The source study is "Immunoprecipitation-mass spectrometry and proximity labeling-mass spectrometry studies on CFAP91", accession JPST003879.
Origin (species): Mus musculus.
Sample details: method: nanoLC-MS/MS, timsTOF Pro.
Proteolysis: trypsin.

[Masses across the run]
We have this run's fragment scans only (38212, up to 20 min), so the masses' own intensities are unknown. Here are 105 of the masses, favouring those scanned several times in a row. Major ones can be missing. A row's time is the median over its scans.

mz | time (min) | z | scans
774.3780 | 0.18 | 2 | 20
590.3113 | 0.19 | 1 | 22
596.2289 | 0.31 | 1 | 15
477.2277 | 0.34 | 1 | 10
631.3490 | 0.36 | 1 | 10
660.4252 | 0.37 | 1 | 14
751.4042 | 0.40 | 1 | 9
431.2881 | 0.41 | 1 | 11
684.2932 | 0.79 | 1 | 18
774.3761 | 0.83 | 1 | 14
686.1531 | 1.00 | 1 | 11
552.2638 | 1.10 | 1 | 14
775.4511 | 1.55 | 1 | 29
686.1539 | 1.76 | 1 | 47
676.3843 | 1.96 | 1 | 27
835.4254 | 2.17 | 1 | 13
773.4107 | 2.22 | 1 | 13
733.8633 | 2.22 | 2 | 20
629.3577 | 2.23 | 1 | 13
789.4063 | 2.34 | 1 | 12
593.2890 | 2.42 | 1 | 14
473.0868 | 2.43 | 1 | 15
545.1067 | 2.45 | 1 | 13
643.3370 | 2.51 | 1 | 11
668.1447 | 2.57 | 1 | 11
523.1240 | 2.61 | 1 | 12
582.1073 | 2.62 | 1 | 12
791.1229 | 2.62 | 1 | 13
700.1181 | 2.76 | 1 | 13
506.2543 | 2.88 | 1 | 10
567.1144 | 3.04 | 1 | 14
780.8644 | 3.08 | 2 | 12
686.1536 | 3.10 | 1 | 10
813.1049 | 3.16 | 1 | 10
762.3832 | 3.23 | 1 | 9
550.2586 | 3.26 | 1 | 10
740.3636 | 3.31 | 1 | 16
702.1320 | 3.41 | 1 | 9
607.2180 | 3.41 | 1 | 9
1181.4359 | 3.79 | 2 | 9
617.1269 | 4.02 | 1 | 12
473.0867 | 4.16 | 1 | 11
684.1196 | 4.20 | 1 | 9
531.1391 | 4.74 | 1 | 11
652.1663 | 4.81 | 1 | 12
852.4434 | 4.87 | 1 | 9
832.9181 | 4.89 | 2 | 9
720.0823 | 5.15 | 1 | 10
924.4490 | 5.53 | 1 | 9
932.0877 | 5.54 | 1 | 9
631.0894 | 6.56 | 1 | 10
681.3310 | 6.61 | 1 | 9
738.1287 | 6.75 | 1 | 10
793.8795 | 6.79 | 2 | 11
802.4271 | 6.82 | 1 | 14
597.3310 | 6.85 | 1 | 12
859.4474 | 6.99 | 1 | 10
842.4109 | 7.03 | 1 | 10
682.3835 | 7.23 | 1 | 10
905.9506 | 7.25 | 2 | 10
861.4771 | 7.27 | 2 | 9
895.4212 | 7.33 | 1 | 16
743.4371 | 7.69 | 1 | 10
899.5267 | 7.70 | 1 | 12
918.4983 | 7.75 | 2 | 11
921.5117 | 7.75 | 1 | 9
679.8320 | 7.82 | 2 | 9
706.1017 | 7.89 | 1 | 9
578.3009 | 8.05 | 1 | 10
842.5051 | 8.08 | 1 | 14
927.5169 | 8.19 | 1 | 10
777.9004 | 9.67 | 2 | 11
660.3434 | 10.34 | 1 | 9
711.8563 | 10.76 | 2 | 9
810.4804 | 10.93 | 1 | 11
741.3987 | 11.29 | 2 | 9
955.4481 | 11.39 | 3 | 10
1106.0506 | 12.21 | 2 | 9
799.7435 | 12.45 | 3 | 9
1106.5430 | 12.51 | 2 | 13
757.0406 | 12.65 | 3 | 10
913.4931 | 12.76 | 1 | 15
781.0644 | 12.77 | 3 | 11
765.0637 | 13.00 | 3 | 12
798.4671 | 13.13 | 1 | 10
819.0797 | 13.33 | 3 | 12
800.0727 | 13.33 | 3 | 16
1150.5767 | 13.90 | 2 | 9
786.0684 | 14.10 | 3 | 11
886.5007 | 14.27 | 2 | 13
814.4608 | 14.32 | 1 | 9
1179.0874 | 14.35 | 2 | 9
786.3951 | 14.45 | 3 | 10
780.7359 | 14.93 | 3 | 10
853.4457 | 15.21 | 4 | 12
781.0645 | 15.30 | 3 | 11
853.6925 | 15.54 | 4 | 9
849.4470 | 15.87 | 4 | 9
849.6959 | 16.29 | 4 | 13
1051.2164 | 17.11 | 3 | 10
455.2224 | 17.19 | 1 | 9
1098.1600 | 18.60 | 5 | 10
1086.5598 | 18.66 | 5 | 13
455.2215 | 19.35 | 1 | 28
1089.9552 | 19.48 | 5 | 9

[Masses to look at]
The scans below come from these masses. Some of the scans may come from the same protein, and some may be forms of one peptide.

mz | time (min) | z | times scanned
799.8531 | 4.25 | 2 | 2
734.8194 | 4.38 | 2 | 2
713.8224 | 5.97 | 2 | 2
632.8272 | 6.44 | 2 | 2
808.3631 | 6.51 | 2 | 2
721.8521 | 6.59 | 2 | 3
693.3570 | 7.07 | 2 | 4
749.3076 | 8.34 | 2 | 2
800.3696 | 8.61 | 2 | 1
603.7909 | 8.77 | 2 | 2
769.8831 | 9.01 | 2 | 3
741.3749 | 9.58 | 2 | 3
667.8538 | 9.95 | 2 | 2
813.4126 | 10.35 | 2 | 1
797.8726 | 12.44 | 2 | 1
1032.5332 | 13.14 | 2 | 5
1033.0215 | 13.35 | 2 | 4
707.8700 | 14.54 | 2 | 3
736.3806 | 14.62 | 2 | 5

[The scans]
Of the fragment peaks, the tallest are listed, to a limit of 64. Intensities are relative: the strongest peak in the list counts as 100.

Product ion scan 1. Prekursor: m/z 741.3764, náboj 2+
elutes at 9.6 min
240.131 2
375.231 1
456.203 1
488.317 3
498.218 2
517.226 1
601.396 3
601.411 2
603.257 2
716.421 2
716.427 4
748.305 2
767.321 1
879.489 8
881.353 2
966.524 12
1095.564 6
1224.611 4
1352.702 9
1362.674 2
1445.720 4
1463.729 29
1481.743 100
Peak annotations:
m/z 1481.743: prec
m/z 966.524: y8
m/z 1352.702: y11
m/z 879.489: y7
m/z 1095.564: y9
m/z 716.427: y6
m/z 1224.611: y10
m/z 488.317: y4
m/z 601.396: y5
m/z 498.218: b4-H2O
m/z 748.305: b6-H2O
m/z 881.353: b7
m/z 240.131: b2-H2O
m/z 603.257: b5
m/z 375.231: y3
ID: EKEESYDLILSR
Probability: 99%
From: Glutathione S-transferase A4 (Gsta4, P24472)

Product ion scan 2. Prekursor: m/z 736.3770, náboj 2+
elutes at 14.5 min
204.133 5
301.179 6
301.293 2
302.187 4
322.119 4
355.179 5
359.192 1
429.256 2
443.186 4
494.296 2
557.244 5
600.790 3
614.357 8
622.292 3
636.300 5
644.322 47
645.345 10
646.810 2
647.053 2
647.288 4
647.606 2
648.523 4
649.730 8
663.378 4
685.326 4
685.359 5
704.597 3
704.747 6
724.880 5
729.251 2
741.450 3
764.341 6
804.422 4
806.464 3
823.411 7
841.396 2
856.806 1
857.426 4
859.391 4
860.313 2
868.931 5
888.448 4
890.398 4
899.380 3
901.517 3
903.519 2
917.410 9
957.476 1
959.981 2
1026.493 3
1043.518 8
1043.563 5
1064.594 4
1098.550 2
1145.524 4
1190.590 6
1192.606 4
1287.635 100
Peak annotations:
m/z 1287.635: y10
m/z 644.322: y10^2
m/z 1043.518: y8
m/z 614.357: y5
m/z 1190.590: y9
m/z 857.426: y7
m/z 1026.493: y8-NH3
m/z 841.396: b7-NH3
m/z 429.256: b4
ID: ALPFWNEE[+57.0215]IAPK
Probability: 30%
From: Phosphoglycerate mutase 2 (Pgam2, O70250), if the peptide is right

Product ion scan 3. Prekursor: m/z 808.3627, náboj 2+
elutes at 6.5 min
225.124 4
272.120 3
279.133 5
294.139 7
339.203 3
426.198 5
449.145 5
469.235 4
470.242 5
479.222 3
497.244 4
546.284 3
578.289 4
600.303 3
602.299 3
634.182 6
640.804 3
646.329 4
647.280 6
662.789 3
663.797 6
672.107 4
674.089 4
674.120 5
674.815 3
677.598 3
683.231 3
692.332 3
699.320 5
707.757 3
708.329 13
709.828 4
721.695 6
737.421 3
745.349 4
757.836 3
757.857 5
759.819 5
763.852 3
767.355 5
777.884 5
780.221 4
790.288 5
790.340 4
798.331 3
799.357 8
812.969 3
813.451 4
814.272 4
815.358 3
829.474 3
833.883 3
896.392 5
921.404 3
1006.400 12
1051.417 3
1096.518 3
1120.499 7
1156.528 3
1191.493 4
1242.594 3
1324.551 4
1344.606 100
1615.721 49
Peak annotations:
m/z 1344.606: y12
m/z 1615.721: prec
m/z 708.329: y13^2
m/z 1006.400: y8
m/z 799.357: prec-H2O^2
m/z 663.797: y12-H2O^2
m/z 426.198: b5
m/z 699.320: y13-H2O^2
m/z 497.244: b6
m/z 339.203: int. PGAL
m/z 272.120: b3
m/z 479.222: b6-H2O
ID: EAAPGALEM[+15.9949]EPAEER
Probability: 90%
From: HDGF like 1 (Hdgfl1, Q2VPR5)

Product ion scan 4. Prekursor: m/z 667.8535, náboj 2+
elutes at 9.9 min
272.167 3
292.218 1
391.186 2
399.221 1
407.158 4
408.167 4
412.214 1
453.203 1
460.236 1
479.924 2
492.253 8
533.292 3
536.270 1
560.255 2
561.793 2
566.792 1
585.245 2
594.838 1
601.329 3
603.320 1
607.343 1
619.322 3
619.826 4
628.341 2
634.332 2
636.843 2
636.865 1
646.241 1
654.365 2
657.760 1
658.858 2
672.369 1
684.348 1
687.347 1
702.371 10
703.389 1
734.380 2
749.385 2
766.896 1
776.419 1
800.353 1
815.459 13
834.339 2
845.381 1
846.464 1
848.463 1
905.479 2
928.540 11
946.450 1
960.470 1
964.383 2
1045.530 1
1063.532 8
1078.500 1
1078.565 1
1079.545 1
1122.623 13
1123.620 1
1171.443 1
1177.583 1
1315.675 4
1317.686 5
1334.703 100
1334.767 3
Peak annotations:
m/z 1334.703: prec
m/z 815.459: y7
m/z 1122.623: y10
m/z 928.540: y8
m/z 702.371: y6
m/z 1063.532: b10
m/z 407.158: b4
m/z 619.826: y11^2 iso1
m/z 601.329: y5
m/z 272.167: y2
m/z 619.322: y11^2
m/z 533.292: y9^2
m/z 658.858: prec-H2O^2
m/z 734.380: b7
m/z 1045.530: b10-H2O
m/z 399.221: y7-H2O^2
m/z 1123.620: y10 iso1
ID: PDGHLITLSEPR
Probability: 99%
From: Succinyl-CoA:3-ketoacid coenzyme A transferase 2A, mitochondrial (Oxct2a, Q9JJN4) (or a close relative)

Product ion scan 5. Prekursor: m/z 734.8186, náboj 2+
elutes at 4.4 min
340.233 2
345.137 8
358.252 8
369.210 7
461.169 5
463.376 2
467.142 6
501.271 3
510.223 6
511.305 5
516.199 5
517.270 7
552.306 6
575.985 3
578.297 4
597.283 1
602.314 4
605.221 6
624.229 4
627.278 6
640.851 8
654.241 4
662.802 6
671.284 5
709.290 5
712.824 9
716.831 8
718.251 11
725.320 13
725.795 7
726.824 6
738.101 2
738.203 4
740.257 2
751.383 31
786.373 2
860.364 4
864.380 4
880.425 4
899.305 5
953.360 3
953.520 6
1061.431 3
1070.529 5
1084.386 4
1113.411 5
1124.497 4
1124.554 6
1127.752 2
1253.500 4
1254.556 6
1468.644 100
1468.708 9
Peak annotations:
m/z 751.383: y6
m/z 718.251: b6
m/z 345.137: b3
m/z 517.270: y4
m/z 662.802: y11^2
m/z 627.278: y10^2
m/z 605.221: b10^2
m/z 880.425: y7
m/z 1124.497: y9
ID: [+57.0215]-SAEDEEPHC[+57.0215]PLK
Probability: 85%
From: HDGF like 1 (Hdgfl1, Q2VPR5)

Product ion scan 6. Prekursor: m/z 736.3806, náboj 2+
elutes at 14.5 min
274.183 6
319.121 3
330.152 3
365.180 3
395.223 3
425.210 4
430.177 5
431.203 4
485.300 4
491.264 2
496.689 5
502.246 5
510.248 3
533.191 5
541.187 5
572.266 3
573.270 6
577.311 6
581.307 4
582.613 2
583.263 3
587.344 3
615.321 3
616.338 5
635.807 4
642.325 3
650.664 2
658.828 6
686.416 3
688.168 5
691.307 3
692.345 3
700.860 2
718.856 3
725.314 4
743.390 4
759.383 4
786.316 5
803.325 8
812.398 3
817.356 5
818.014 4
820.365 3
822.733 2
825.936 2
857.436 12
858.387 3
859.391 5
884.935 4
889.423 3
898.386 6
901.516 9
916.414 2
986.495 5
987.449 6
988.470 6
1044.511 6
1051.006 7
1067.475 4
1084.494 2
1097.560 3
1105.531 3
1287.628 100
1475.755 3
Peak annotations: none made
ID: not identified

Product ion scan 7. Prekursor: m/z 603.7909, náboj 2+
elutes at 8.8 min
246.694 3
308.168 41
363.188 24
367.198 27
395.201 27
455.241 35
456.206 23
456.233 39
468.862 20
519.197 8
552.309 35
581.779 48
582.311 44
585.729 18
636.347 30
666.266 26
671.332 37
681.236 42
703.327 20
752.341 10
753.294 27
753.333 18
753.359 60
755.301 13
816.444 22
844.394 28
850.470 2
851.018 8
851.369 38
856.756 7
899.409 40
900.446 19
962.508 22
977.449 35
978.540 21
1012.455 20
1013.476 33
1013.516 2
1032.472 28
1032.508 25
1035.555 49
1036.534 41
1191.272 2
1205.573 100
Peak annotations: none made
ID: no reliable match

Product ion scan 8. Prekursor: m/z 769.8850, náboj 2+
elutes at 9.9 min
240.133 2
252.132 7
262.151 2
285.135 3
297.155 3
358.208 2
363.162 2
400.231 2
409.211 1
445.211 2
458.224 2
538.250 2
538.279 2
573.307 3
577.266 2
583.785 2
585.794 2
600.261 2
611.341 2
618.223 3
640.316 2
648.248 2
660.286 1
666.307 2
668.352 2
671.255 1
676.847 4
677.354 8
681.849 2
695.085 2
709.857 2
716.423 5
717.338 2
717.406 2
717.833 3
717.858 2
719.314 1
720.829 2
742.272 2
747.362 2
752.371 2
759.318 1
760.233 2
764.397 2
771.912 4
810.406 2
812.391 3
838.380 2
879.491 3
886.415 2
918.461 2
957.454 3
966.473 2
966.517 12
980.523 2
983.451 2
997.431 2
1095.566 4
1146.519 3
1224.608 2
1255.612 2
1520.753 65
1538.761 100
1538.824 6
Peak annotations:
m/z 1538.761: prec
m/z 966.517: y8
m/z 716.423: y6
m/z 1095.566: y9
m/z 676.847: y11^2
m/z 1146.519: b9-H2O
m/z 297.155: b2-H2O
m/z 879.491: y7
m/z 1224.608: y10
m/z 358.208: y3-NH3
m/z 668.352: y11-NH3^2
m/z 262.151: y2
m/z 660.286: b5
ID: [+57.0215]-EKEESYDLILSR
Probability: 30%
Also possible: E[+57.0215]KEESYDLILSR 10%
From: Glutathione S-transferase A4 (Gsta4, P24472), if the peptide is right

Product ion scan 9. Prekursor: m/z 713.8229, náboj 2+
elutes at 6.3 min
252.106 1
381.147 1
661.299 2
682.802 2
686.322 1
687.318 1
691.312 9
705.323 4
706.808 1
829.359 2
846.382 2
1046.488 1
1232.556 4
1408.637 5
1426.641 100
Peak annotations:
m/z 1232.556: y10
m/z 846.382: y6
m/z 252.106: b2
m/z 381.147: b3
m/z 1046.488: y8
ID: [+57.0215]-HGESLWNQENR
Probability: 30%
Also possible: H[+57.0215]GESLWNQENR 5%
From: Phosphoglycerate mutase 2 (Pgam2, O70250), if the peptide is right

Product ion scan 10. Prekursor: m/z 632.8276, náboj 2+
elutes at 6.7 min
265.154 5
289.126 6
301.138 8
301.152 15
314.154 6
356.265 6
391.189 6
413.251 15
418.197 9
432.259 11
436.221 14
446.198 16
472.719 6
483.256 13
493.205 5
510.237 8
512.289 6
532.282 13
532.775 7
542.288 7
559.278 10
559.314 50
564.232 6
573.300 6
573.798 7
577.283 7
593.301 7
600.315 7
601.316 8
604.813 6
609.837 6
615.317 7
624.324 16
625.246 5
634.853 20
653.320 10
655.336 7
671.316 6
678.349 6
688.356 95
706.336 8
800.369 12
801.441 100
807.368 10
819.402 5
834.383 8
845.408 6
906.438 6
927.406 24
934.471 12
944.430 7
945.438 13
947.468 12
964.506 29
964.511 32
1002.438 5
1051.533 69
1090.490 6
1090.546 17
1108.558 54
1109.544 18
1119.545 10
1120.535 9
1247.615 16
Peak annotations:
m/z 801.441: y7
m/z 688.356: y6
m/z 1051.533: y9
m/z 1108.558: y10
m/z 559.314: y5
m/z 964.511: y8
m/z 1090.546: y10-H2O
m/z 446.198: b4-H2O
m/z 624.324: prec-NH3^2
m/z 413.251: y4-H2O
m/z 301.152: b3
m/z 945.438: b8-NH3
m/z 947.468: y8-NH3
m/z 559.278: b5-H2O
m/z 706.336: b6
m/z 834.383: b7
m/z 542.288: y5-NH3
m/z 944.430: b8-H2O
m/z 1002.438: b9-NH3
ID: [+57.0215]-VGSYLEQQGVK
Probability: 85%
From: Thioredoxin reductase 3 (Txnrd3, Q99MD6)

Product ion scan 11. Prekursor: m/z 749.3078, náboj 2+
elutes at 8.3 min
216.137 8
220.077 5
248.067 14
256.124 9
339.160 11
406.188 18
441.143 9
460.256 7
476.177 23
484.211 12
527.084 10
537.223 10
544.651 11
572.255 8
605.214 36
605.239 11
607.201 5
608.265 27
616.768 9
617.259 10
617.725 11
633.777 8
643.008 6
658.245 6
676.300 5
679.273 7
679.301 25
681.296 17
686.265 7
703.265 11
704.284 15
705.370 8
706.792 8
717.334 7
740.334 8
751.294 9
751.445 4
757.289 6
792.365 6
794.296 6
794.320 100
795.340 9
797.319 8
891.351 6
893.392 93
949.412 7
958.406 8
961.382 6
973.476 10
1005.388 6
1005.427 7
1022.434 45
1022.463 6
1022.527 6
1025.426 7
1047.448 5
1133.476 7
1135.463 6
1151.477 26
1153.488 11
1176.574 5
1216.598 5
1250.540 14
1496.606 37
Peak annotations:
m/z 893.392: y7
m/z 1022.434: y8
m/z 605.214: b5
m/z 476.177: b4
m/z 1153.488: y9
m/z 537.223: y4
m/z 1005.427: y8-NH3
m/z 961.382: b8
m/z 1135.463: y9-H2O
ID: NTEMENEIENM[+15.9949]K
Probability: 90%
From: Solute carrier family 22 member 16 (Slc22a16, Q497L8)

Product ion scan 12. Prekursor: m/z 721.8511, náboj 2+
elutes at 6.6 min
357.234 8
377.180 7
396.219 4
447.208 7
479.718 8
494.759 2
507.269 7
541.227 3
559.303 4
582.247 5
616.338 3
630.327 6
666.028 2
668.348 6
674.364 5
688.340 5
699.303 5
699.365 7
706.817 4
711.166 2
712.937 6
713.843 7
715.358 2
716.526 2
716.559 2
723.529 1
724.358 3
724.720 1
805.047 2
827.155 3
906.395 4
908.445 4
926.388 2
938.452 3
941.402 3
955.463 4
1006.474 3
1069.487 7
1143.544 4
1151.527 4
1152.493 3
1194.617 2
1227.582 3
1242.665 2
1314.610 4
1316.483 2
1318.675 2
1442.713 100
Peak annotations:
m/z 1069.487: b8
m/z 908.445: y7
m/z 1151.527: y9
m/z 1314.610: y10
m/z 616.338: y5
m/z 941.402: b7
ID: KYGWEYNQQVK
Probability: 90%
From: Thioredoxin reductase 3 (Txnrd3, Q99MD6)

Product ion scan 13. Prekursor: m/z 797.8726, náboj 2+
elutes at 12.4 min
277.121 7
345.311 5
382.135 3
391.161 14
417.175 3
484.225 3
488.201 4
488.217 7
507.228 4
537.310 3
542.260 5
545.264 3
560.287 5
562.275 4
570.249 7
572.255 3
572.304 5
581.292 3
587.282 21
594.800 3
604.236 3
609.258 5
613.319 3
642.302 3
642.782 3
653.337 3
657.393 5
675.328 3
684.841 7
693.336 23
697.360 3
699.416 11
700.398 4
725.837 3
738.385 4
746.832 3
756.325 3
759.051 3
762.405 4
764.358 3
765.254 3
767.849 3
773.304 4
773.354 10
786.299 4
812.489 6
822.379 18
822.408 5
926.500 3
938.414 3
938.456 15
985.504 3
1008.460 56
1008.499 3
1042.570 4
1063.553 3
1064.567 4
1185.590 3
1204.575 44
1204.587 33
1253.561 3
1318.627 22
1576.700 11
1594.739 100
Peak annotations:
m/z 1594.739: prec
m/z 1008.460: y9
m/z 1204.587: y11
m/z 693.336: y7
m/z 1318.627: y12
m/z 587.282: b5
m/z 822.379: y8
m/z 391.161: b3
m/z 773.354: b6
m/z 570.249: b5-NH3
m/z 277.121: b2
m/z 488.217: b4
m/z 675.328: y7-H2O
m/z 756.325: b6-NH3
m/z 545.264: y10-H2O^2
ID: FENPVWESVSDSAK
Probability: 90%
From: Serine/threonine-protein kinase 33 (Stk33, Q924X7)

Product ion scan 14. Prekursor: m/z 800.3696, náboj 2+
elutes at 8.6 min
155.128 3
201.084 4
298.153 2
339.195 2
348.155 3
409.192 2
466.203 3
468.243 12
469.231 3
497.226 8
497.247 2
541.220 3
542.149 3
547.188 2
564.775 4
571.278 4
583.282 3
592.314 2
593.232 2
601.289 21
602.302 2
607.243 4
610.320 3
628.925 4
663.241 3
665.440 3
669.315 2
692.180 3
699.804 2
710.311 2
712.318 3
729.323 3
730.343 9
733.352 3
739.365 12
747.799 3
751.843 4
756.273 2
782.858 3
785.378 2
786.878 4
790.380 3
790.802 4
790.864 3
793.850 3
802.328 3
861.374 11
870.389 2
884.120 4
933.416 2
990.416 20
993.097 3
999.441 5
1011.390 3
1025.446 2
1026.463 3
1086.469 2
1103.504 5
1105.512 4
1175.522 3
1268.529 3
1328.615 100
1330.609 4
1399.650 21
Peak annotations:
m/z 1328.615: y12
m/z 601.289: y5
m/z 1399.650: y13
m/z 990.416: y8
m/z 468.243: int. PGALE
m/z 739.365: b8
m/z 861.374: y7
m/z 730.343: y6
m/z 497.226: b6
m/z 999.441: b10
m/z 1103.504: y9
m/z 201.084: b2
m/z 712.318: y6-H2O
m/z 583.282: y5-H2O
m/z 610.320: b7
m/z 592.314: b7-H2O
m/z 1086.469: y9-NH3
m/z 870.389: b9
ID: EAAPGALEMEPAEER
Probability: 99%
From: HDGF like 1 (Hdgfl1, Q2VPR5)

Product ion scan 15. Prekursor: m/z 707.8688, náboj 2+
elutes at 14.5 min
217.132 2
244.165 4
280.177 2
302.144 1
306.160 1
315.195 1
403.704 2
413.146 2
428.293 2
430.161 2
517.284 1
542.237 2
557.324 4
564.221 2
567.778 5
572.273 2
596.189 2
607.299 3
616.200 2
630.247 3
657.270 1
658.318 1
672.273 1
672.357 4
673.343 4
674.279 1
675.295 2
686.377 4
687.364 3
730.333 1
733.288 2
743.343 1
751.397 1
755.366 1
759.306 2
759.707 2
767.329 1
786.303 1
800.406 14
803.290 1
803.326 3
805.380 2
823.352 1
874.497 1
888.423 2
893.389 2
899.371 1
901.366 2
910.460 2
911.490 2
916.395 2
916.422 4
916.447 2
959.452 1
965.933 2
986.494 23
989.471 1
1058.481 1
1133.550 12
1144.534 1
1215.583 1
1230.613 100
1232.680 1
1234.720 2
Peak annotations:
m/z 1230.613: y10
m/z 986.494: y8
m/z 800.406: y7
m/z 1133.550: y9
m/z 244.165: y2
m/z 686.377: y6
m/z 672.357: y11^2
m/z 557.324: y5
m/z 607.299: y10-NH3^2
m/z 428.293: y4
ID: ALPFWNEEIAPK
Probability: 99%
From: Phosphoglycerate mutase 2 (Pgam2, O70250)

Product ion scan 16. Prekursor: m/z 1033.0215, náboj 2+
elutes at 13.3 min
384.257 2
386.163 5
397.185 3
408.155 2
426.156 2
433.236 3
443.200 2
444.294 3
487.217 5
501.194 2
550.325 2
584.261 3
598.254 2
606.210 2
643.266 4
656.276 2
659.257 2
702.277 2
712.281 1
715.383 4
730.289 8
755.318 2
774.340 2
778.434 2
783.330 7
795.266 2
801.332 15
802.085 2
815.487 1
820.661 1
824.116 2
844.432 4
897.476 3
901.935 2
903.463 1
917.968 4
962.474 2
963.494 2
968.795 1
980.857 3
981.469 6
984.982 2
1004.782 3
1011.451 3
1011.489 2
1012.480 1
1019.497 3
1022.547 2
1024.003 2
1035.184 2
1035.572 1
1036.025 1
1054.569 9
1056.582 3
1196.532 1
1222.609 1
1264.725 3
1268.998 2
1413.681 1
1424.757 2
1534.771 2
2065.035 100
Peak annotations:
m/z 2065.035: prec
m/z 801.332: b9
m/z 1054.569: y10
m/z 730.289: b8
m/z 783.330: b9-H2O
m/z 844.432: y8
m/z 643.266: b7
m/z 715.383: y7
m/z 1264.725: y12
m/z 897.476: y18^2
m/z 1024.003: prec-H2O^2
m/z 1011.489: b11
m/z 426.156: b5-H2O
m/z 712.281: b8-H2O
ID: AAEN[+0.9840]GAQSAPLPLEGVDISPK
Probability: 50%
Also possible: AAENGAQ[+0.9840]SAPLPLEGVDISPK 35%
From: Peptidyl-prolyl cis-trans isomerase FKBP4 (Fkbp4, P30416)

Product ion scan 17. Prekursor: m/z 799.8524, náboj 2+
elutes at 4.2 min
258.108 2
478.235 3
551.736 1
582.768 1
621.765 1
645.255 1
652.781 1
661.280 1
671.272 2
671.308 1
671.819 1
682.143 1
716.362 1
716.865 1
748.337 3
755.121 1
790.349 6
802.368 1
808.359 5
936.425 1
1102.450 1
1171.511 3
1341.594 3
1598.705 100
Peak annotations:
m/z 1598.705: prec
m/z 790.349: b8-H2O
m/z 808.359: b8
m/z 1171.511: y11
m/z 478.235: y4
m/z 1341.594: y13
m/z 258.108: b2
m/z 671.308: b7
m/z 661.280: b13^2
m/z 621.765: y12^2
ID: [+57.0215]-AEVAAGDHPTDAEMK
Probability: 65%
Also possible: AE[+57.0215]VAAGDHPTDAEMK 5%
From: Peptidyl-prolyl cis-trans isomerase FKBP4 (Fkbp4, P30416), if the peptide is right

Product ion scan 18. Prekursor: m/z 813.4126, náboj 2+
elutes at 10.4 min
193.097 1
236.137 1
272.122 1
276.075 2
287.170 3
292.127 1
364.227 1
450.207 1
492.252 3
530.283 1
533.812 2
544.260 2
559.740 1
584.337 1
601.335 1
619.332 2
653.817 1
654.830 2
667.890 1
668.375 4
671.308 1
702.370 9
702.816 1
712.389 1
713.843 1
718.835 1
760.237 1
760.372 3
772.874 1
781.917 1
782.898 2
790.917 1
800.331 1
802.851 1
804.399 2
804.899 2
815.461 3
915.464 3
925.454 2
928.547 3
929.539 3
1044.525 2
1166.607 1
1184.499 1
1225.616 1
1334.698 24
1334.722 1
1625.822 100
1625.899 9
Against scan 4, the neutral mass is about 291.12 Da heavier. Recurring here: that scan's y5, y6, y7, y8 and y11^2.
Peak annotations:
m/z 1625.822: prec
m/z 1334.698: y12
m/z 702.370: y6
m/z 815.461: y7
m/z 928.547: y8
m/z 804.899: prec-NH3^2
m/z 619.332: y11^2
m/z 804.399: prec-H2O^2
m/z 1225.616: b11
m/z 193.097: a1
m/z 601.335: y5
m/z 292.127: b2
ID: [+57.0215]-YAPDGHLITLSEPR
Probability: 70%
From: Succinyl-CoA:3-ketoacid coenzyme A transferase 2A, mitochondrial (Oxct2a, Q9JJN4) (or a close relative), if the peptide is right

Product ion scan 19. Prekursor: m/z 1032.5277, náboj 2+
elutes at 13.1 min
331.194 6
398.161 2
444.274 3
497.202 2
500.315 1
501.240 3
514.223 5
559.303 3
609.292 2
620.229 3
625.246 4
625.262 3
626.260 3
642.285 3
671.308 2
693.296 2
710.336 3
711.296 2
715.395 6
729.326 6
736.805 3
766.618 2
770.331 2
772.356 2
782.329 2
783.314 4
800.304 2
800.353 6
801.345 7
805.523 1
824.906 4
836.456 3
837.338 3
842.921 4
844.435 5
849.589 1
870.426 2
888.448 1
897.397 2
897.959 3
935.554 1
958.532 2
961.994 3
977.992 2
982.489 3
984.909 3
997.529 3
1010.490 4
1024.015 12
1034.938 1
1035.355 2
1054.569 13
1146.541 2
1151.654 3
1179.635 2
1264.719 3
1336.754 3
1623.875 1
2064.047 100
Peak annotations:
m/z 2064.047: prec
m/z 1054.569: y10
m/z 1024.015: prec-NH3^2
m/z 715.395: y7
m/z 331.194: y3
m/z 729.326: b8
m/z 800.353: b9
m/z 514.223: b6
m/z 844.435: y8
m/z 783.314: b9-NH3
m/z 1010.490: b11
m/z 642.285: b7
m/z 1264.719: y12
m/z 982.489: a11
m/z 444.274: y4
m/z 625.262: b7-NH3
m/z 559.303: y5
m/z 711.296: b8-H2O
m/z 497.202: b6-NH3
m/z 897.397: b10
m/z 772.356: a9
m/z 782.329: b9-H2O
m/z 888.448: y18-NH3^2
ID: AAENGAQSAPLPLEGVDISPK
Probability: 99%
From: Peptidyl-prolyl cis-trans isomerase FKBP4 (Fkbp4, P30416)

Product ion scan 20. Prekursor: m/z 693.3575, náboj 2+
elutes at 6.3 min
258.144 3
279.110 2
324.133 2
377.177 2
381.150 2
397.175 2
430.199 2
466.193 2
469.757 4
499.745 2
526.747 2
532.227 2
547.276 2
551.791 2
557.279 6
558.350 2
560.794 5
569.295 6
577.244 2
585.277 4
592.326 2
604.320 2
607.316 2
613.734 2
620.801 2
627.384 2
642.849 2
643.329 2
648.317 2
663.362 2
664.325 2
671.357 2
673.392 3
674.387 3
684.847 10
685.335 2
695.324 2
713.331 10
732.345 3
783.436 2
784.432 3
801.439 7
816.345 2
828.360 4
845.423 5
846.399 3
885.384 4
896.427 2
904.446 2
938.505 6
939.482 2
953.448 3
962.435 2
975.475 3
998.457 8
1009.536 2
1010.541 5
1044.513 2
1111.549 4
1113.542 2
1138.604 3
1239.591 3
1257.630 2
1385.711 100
Peak annotations:
m/z 1385.711: prec
m/z 713.331: b6
m/z 684.847: prec-NH3^2
m/z 998.457: b9
m/z 801.439: y7
m/z 557.279: a5
m/z 569.295: y10^2
m/z 938.505: y8
m/z 560.794: y10-NH3^2
m/z 585.277: b5
m/z 1111.549: b10
m/z 828.360: b7
m/z 469.757: y8^2
m/z 885.384: b8
m/z 784.432: y7-NH3
m/z 258.144: y2-NH3
m/z 1239.591: b11
m/z 673.392: y6
m/z 558.350: y5
m/z 499.745: b9^2
m/z 695.324: b6-H2O
m/z 377.177: b3
m/z 642.849: y11^2
m/z 1009.536: y9
m/z 685.335: a6
m/z 547.276: b10-H2O^2
m/z 381.150: int. HQN[+0.9840]
ID: TFQAHQN[+0.9840]GLLQK
Probability: 99%
From: Thioredoxin reductase 3 (Txnrd3, Q99MD6)

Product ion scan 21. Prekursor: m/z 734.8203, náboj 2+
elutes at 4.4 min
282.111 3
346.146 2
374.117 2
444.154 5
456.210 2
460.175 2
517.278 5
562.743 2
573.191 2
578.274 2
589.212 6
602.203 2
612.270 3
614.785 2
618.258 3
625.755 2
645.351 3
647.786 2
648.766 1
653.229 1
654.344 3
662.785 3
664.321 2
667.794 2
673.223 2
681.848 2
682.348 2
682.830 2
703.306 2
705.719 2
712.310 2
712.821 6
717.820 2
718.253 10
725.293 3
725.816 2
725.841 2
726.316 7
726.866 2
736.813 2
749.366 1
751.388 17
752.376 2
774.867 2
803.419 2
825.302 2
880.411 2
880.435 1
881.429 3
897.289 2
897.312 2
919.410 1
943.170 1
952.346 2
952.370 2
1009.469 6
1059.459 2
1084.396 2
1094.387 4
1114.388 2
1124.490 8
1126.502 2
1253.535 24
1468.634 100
Same precursor as scan 5 and at about the same time. Recurring here: scan 5's b6, y4, y6, y7, y9 and y11^2.
Peak annotations:
m/z 1468.634: prec
m/z 1253.535: y10
m/z 751.388: y6
m/z 718.253: b6
m/z 1124.490: y9
m/z 726.316: prec-NH3^2
m/z 589.212: b5
m/z 1009.469: y8
m/z 517.278: y4
m/z 1094.387: b9-H2O
m/z 654.344: y5
m/z 662.785: y11^2
m/z 725.816: prec-H2O^2
m/z 374.117: int. EDE
m/z 952.370: b8
m/z 460.175: b4
m/z 880.435: y7
ID: [+57.0215]-SAEDEEPHC[+57.0215]PLK
Probability: 85%
From: HDGF like 1 (Hdgfl1, Q2VPR5)

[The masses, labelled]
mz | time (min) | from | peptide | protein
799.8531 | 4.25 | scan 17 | [+57.0215]-AEVAAGDHPTDAEMK (uncertain) | Fkbp4, if the peptide is right
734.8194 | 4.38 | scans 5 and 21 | [+57.0215]-SAEDEEPHC[+57.0215]PLK | Hdgfl1
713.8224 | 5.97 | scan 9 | [+57.0215]-HGESLWNQENR (only a guess) | Pgam2, if the peptide is right
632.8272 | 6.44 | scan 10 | [+57.0215]-VGSYLEQQGVK | Txnrd3
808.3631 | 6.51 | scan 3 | EAAPGALEM[+15.9949]EPAEER | Hdgfl1
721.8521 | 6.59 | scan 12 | KYGWEYNQQVK | Txnrd3
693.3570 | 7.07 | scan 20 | TFQAHQN[+0.9840]GLLQK | Txnrd3
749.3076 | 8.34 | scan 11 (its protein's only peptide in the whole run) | NTEMENEIENM[+15.9949]K | Slc22a16 (rests on one peptide)
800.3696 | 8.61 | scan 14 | EAAPGALEMEPAEER | Hdgfl1
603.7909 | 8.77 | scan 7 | not assigned | -
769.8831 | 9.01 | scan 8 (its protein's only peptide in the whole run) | [+57.0215]-EKEESYDLILSR (only a guess) | Gsta4, if the peptide is right (rests on one peptide)
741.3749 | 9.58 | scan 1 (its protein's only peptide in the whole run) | EKEESYDLILSR | Gsta4 (rests on one peptide)
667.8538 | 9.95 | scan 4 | PDGHLITLSEPR | Oxct2a (or a close relative)
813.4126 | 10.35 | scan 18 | [+57.0215]-YAPDGHLITLSEPR (uncertain) | Oxct2a (or a close relative), if the peptide is right
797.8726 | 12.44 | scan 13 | FENPVWESVSDSAK | Stk33
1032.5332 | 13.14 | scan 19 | AAENGAQSAPLPLEGVDISPK | Fkbp4
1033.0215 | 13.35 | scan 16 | AAEN[+0.9840]GAQSAPLPLEGVDISPK (site uncertain) | Fkbp4
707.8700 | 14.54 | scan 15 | ALPFWNEEIAPK | Pgam2
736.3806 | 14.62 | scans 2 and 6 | ALPFWNEE[+57.0215]IAPK (only a guess) | Pgam2, if the peptide is right

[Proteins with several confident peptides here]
- Scans 3, 5, 14 and 21: 2 peptides of HDGF like 1 (Hdgfl1, Q2VPR5). These scans cover residues 213-224 and 228-242 of its 283 residues.
- Scans 10, 12 and 20: 3 peptides of Thioredoxin reductase 3 (Txnrd3, Q99MD6). These scans cover residues 145-156, 238-248 and 389-399 of its 652 residues.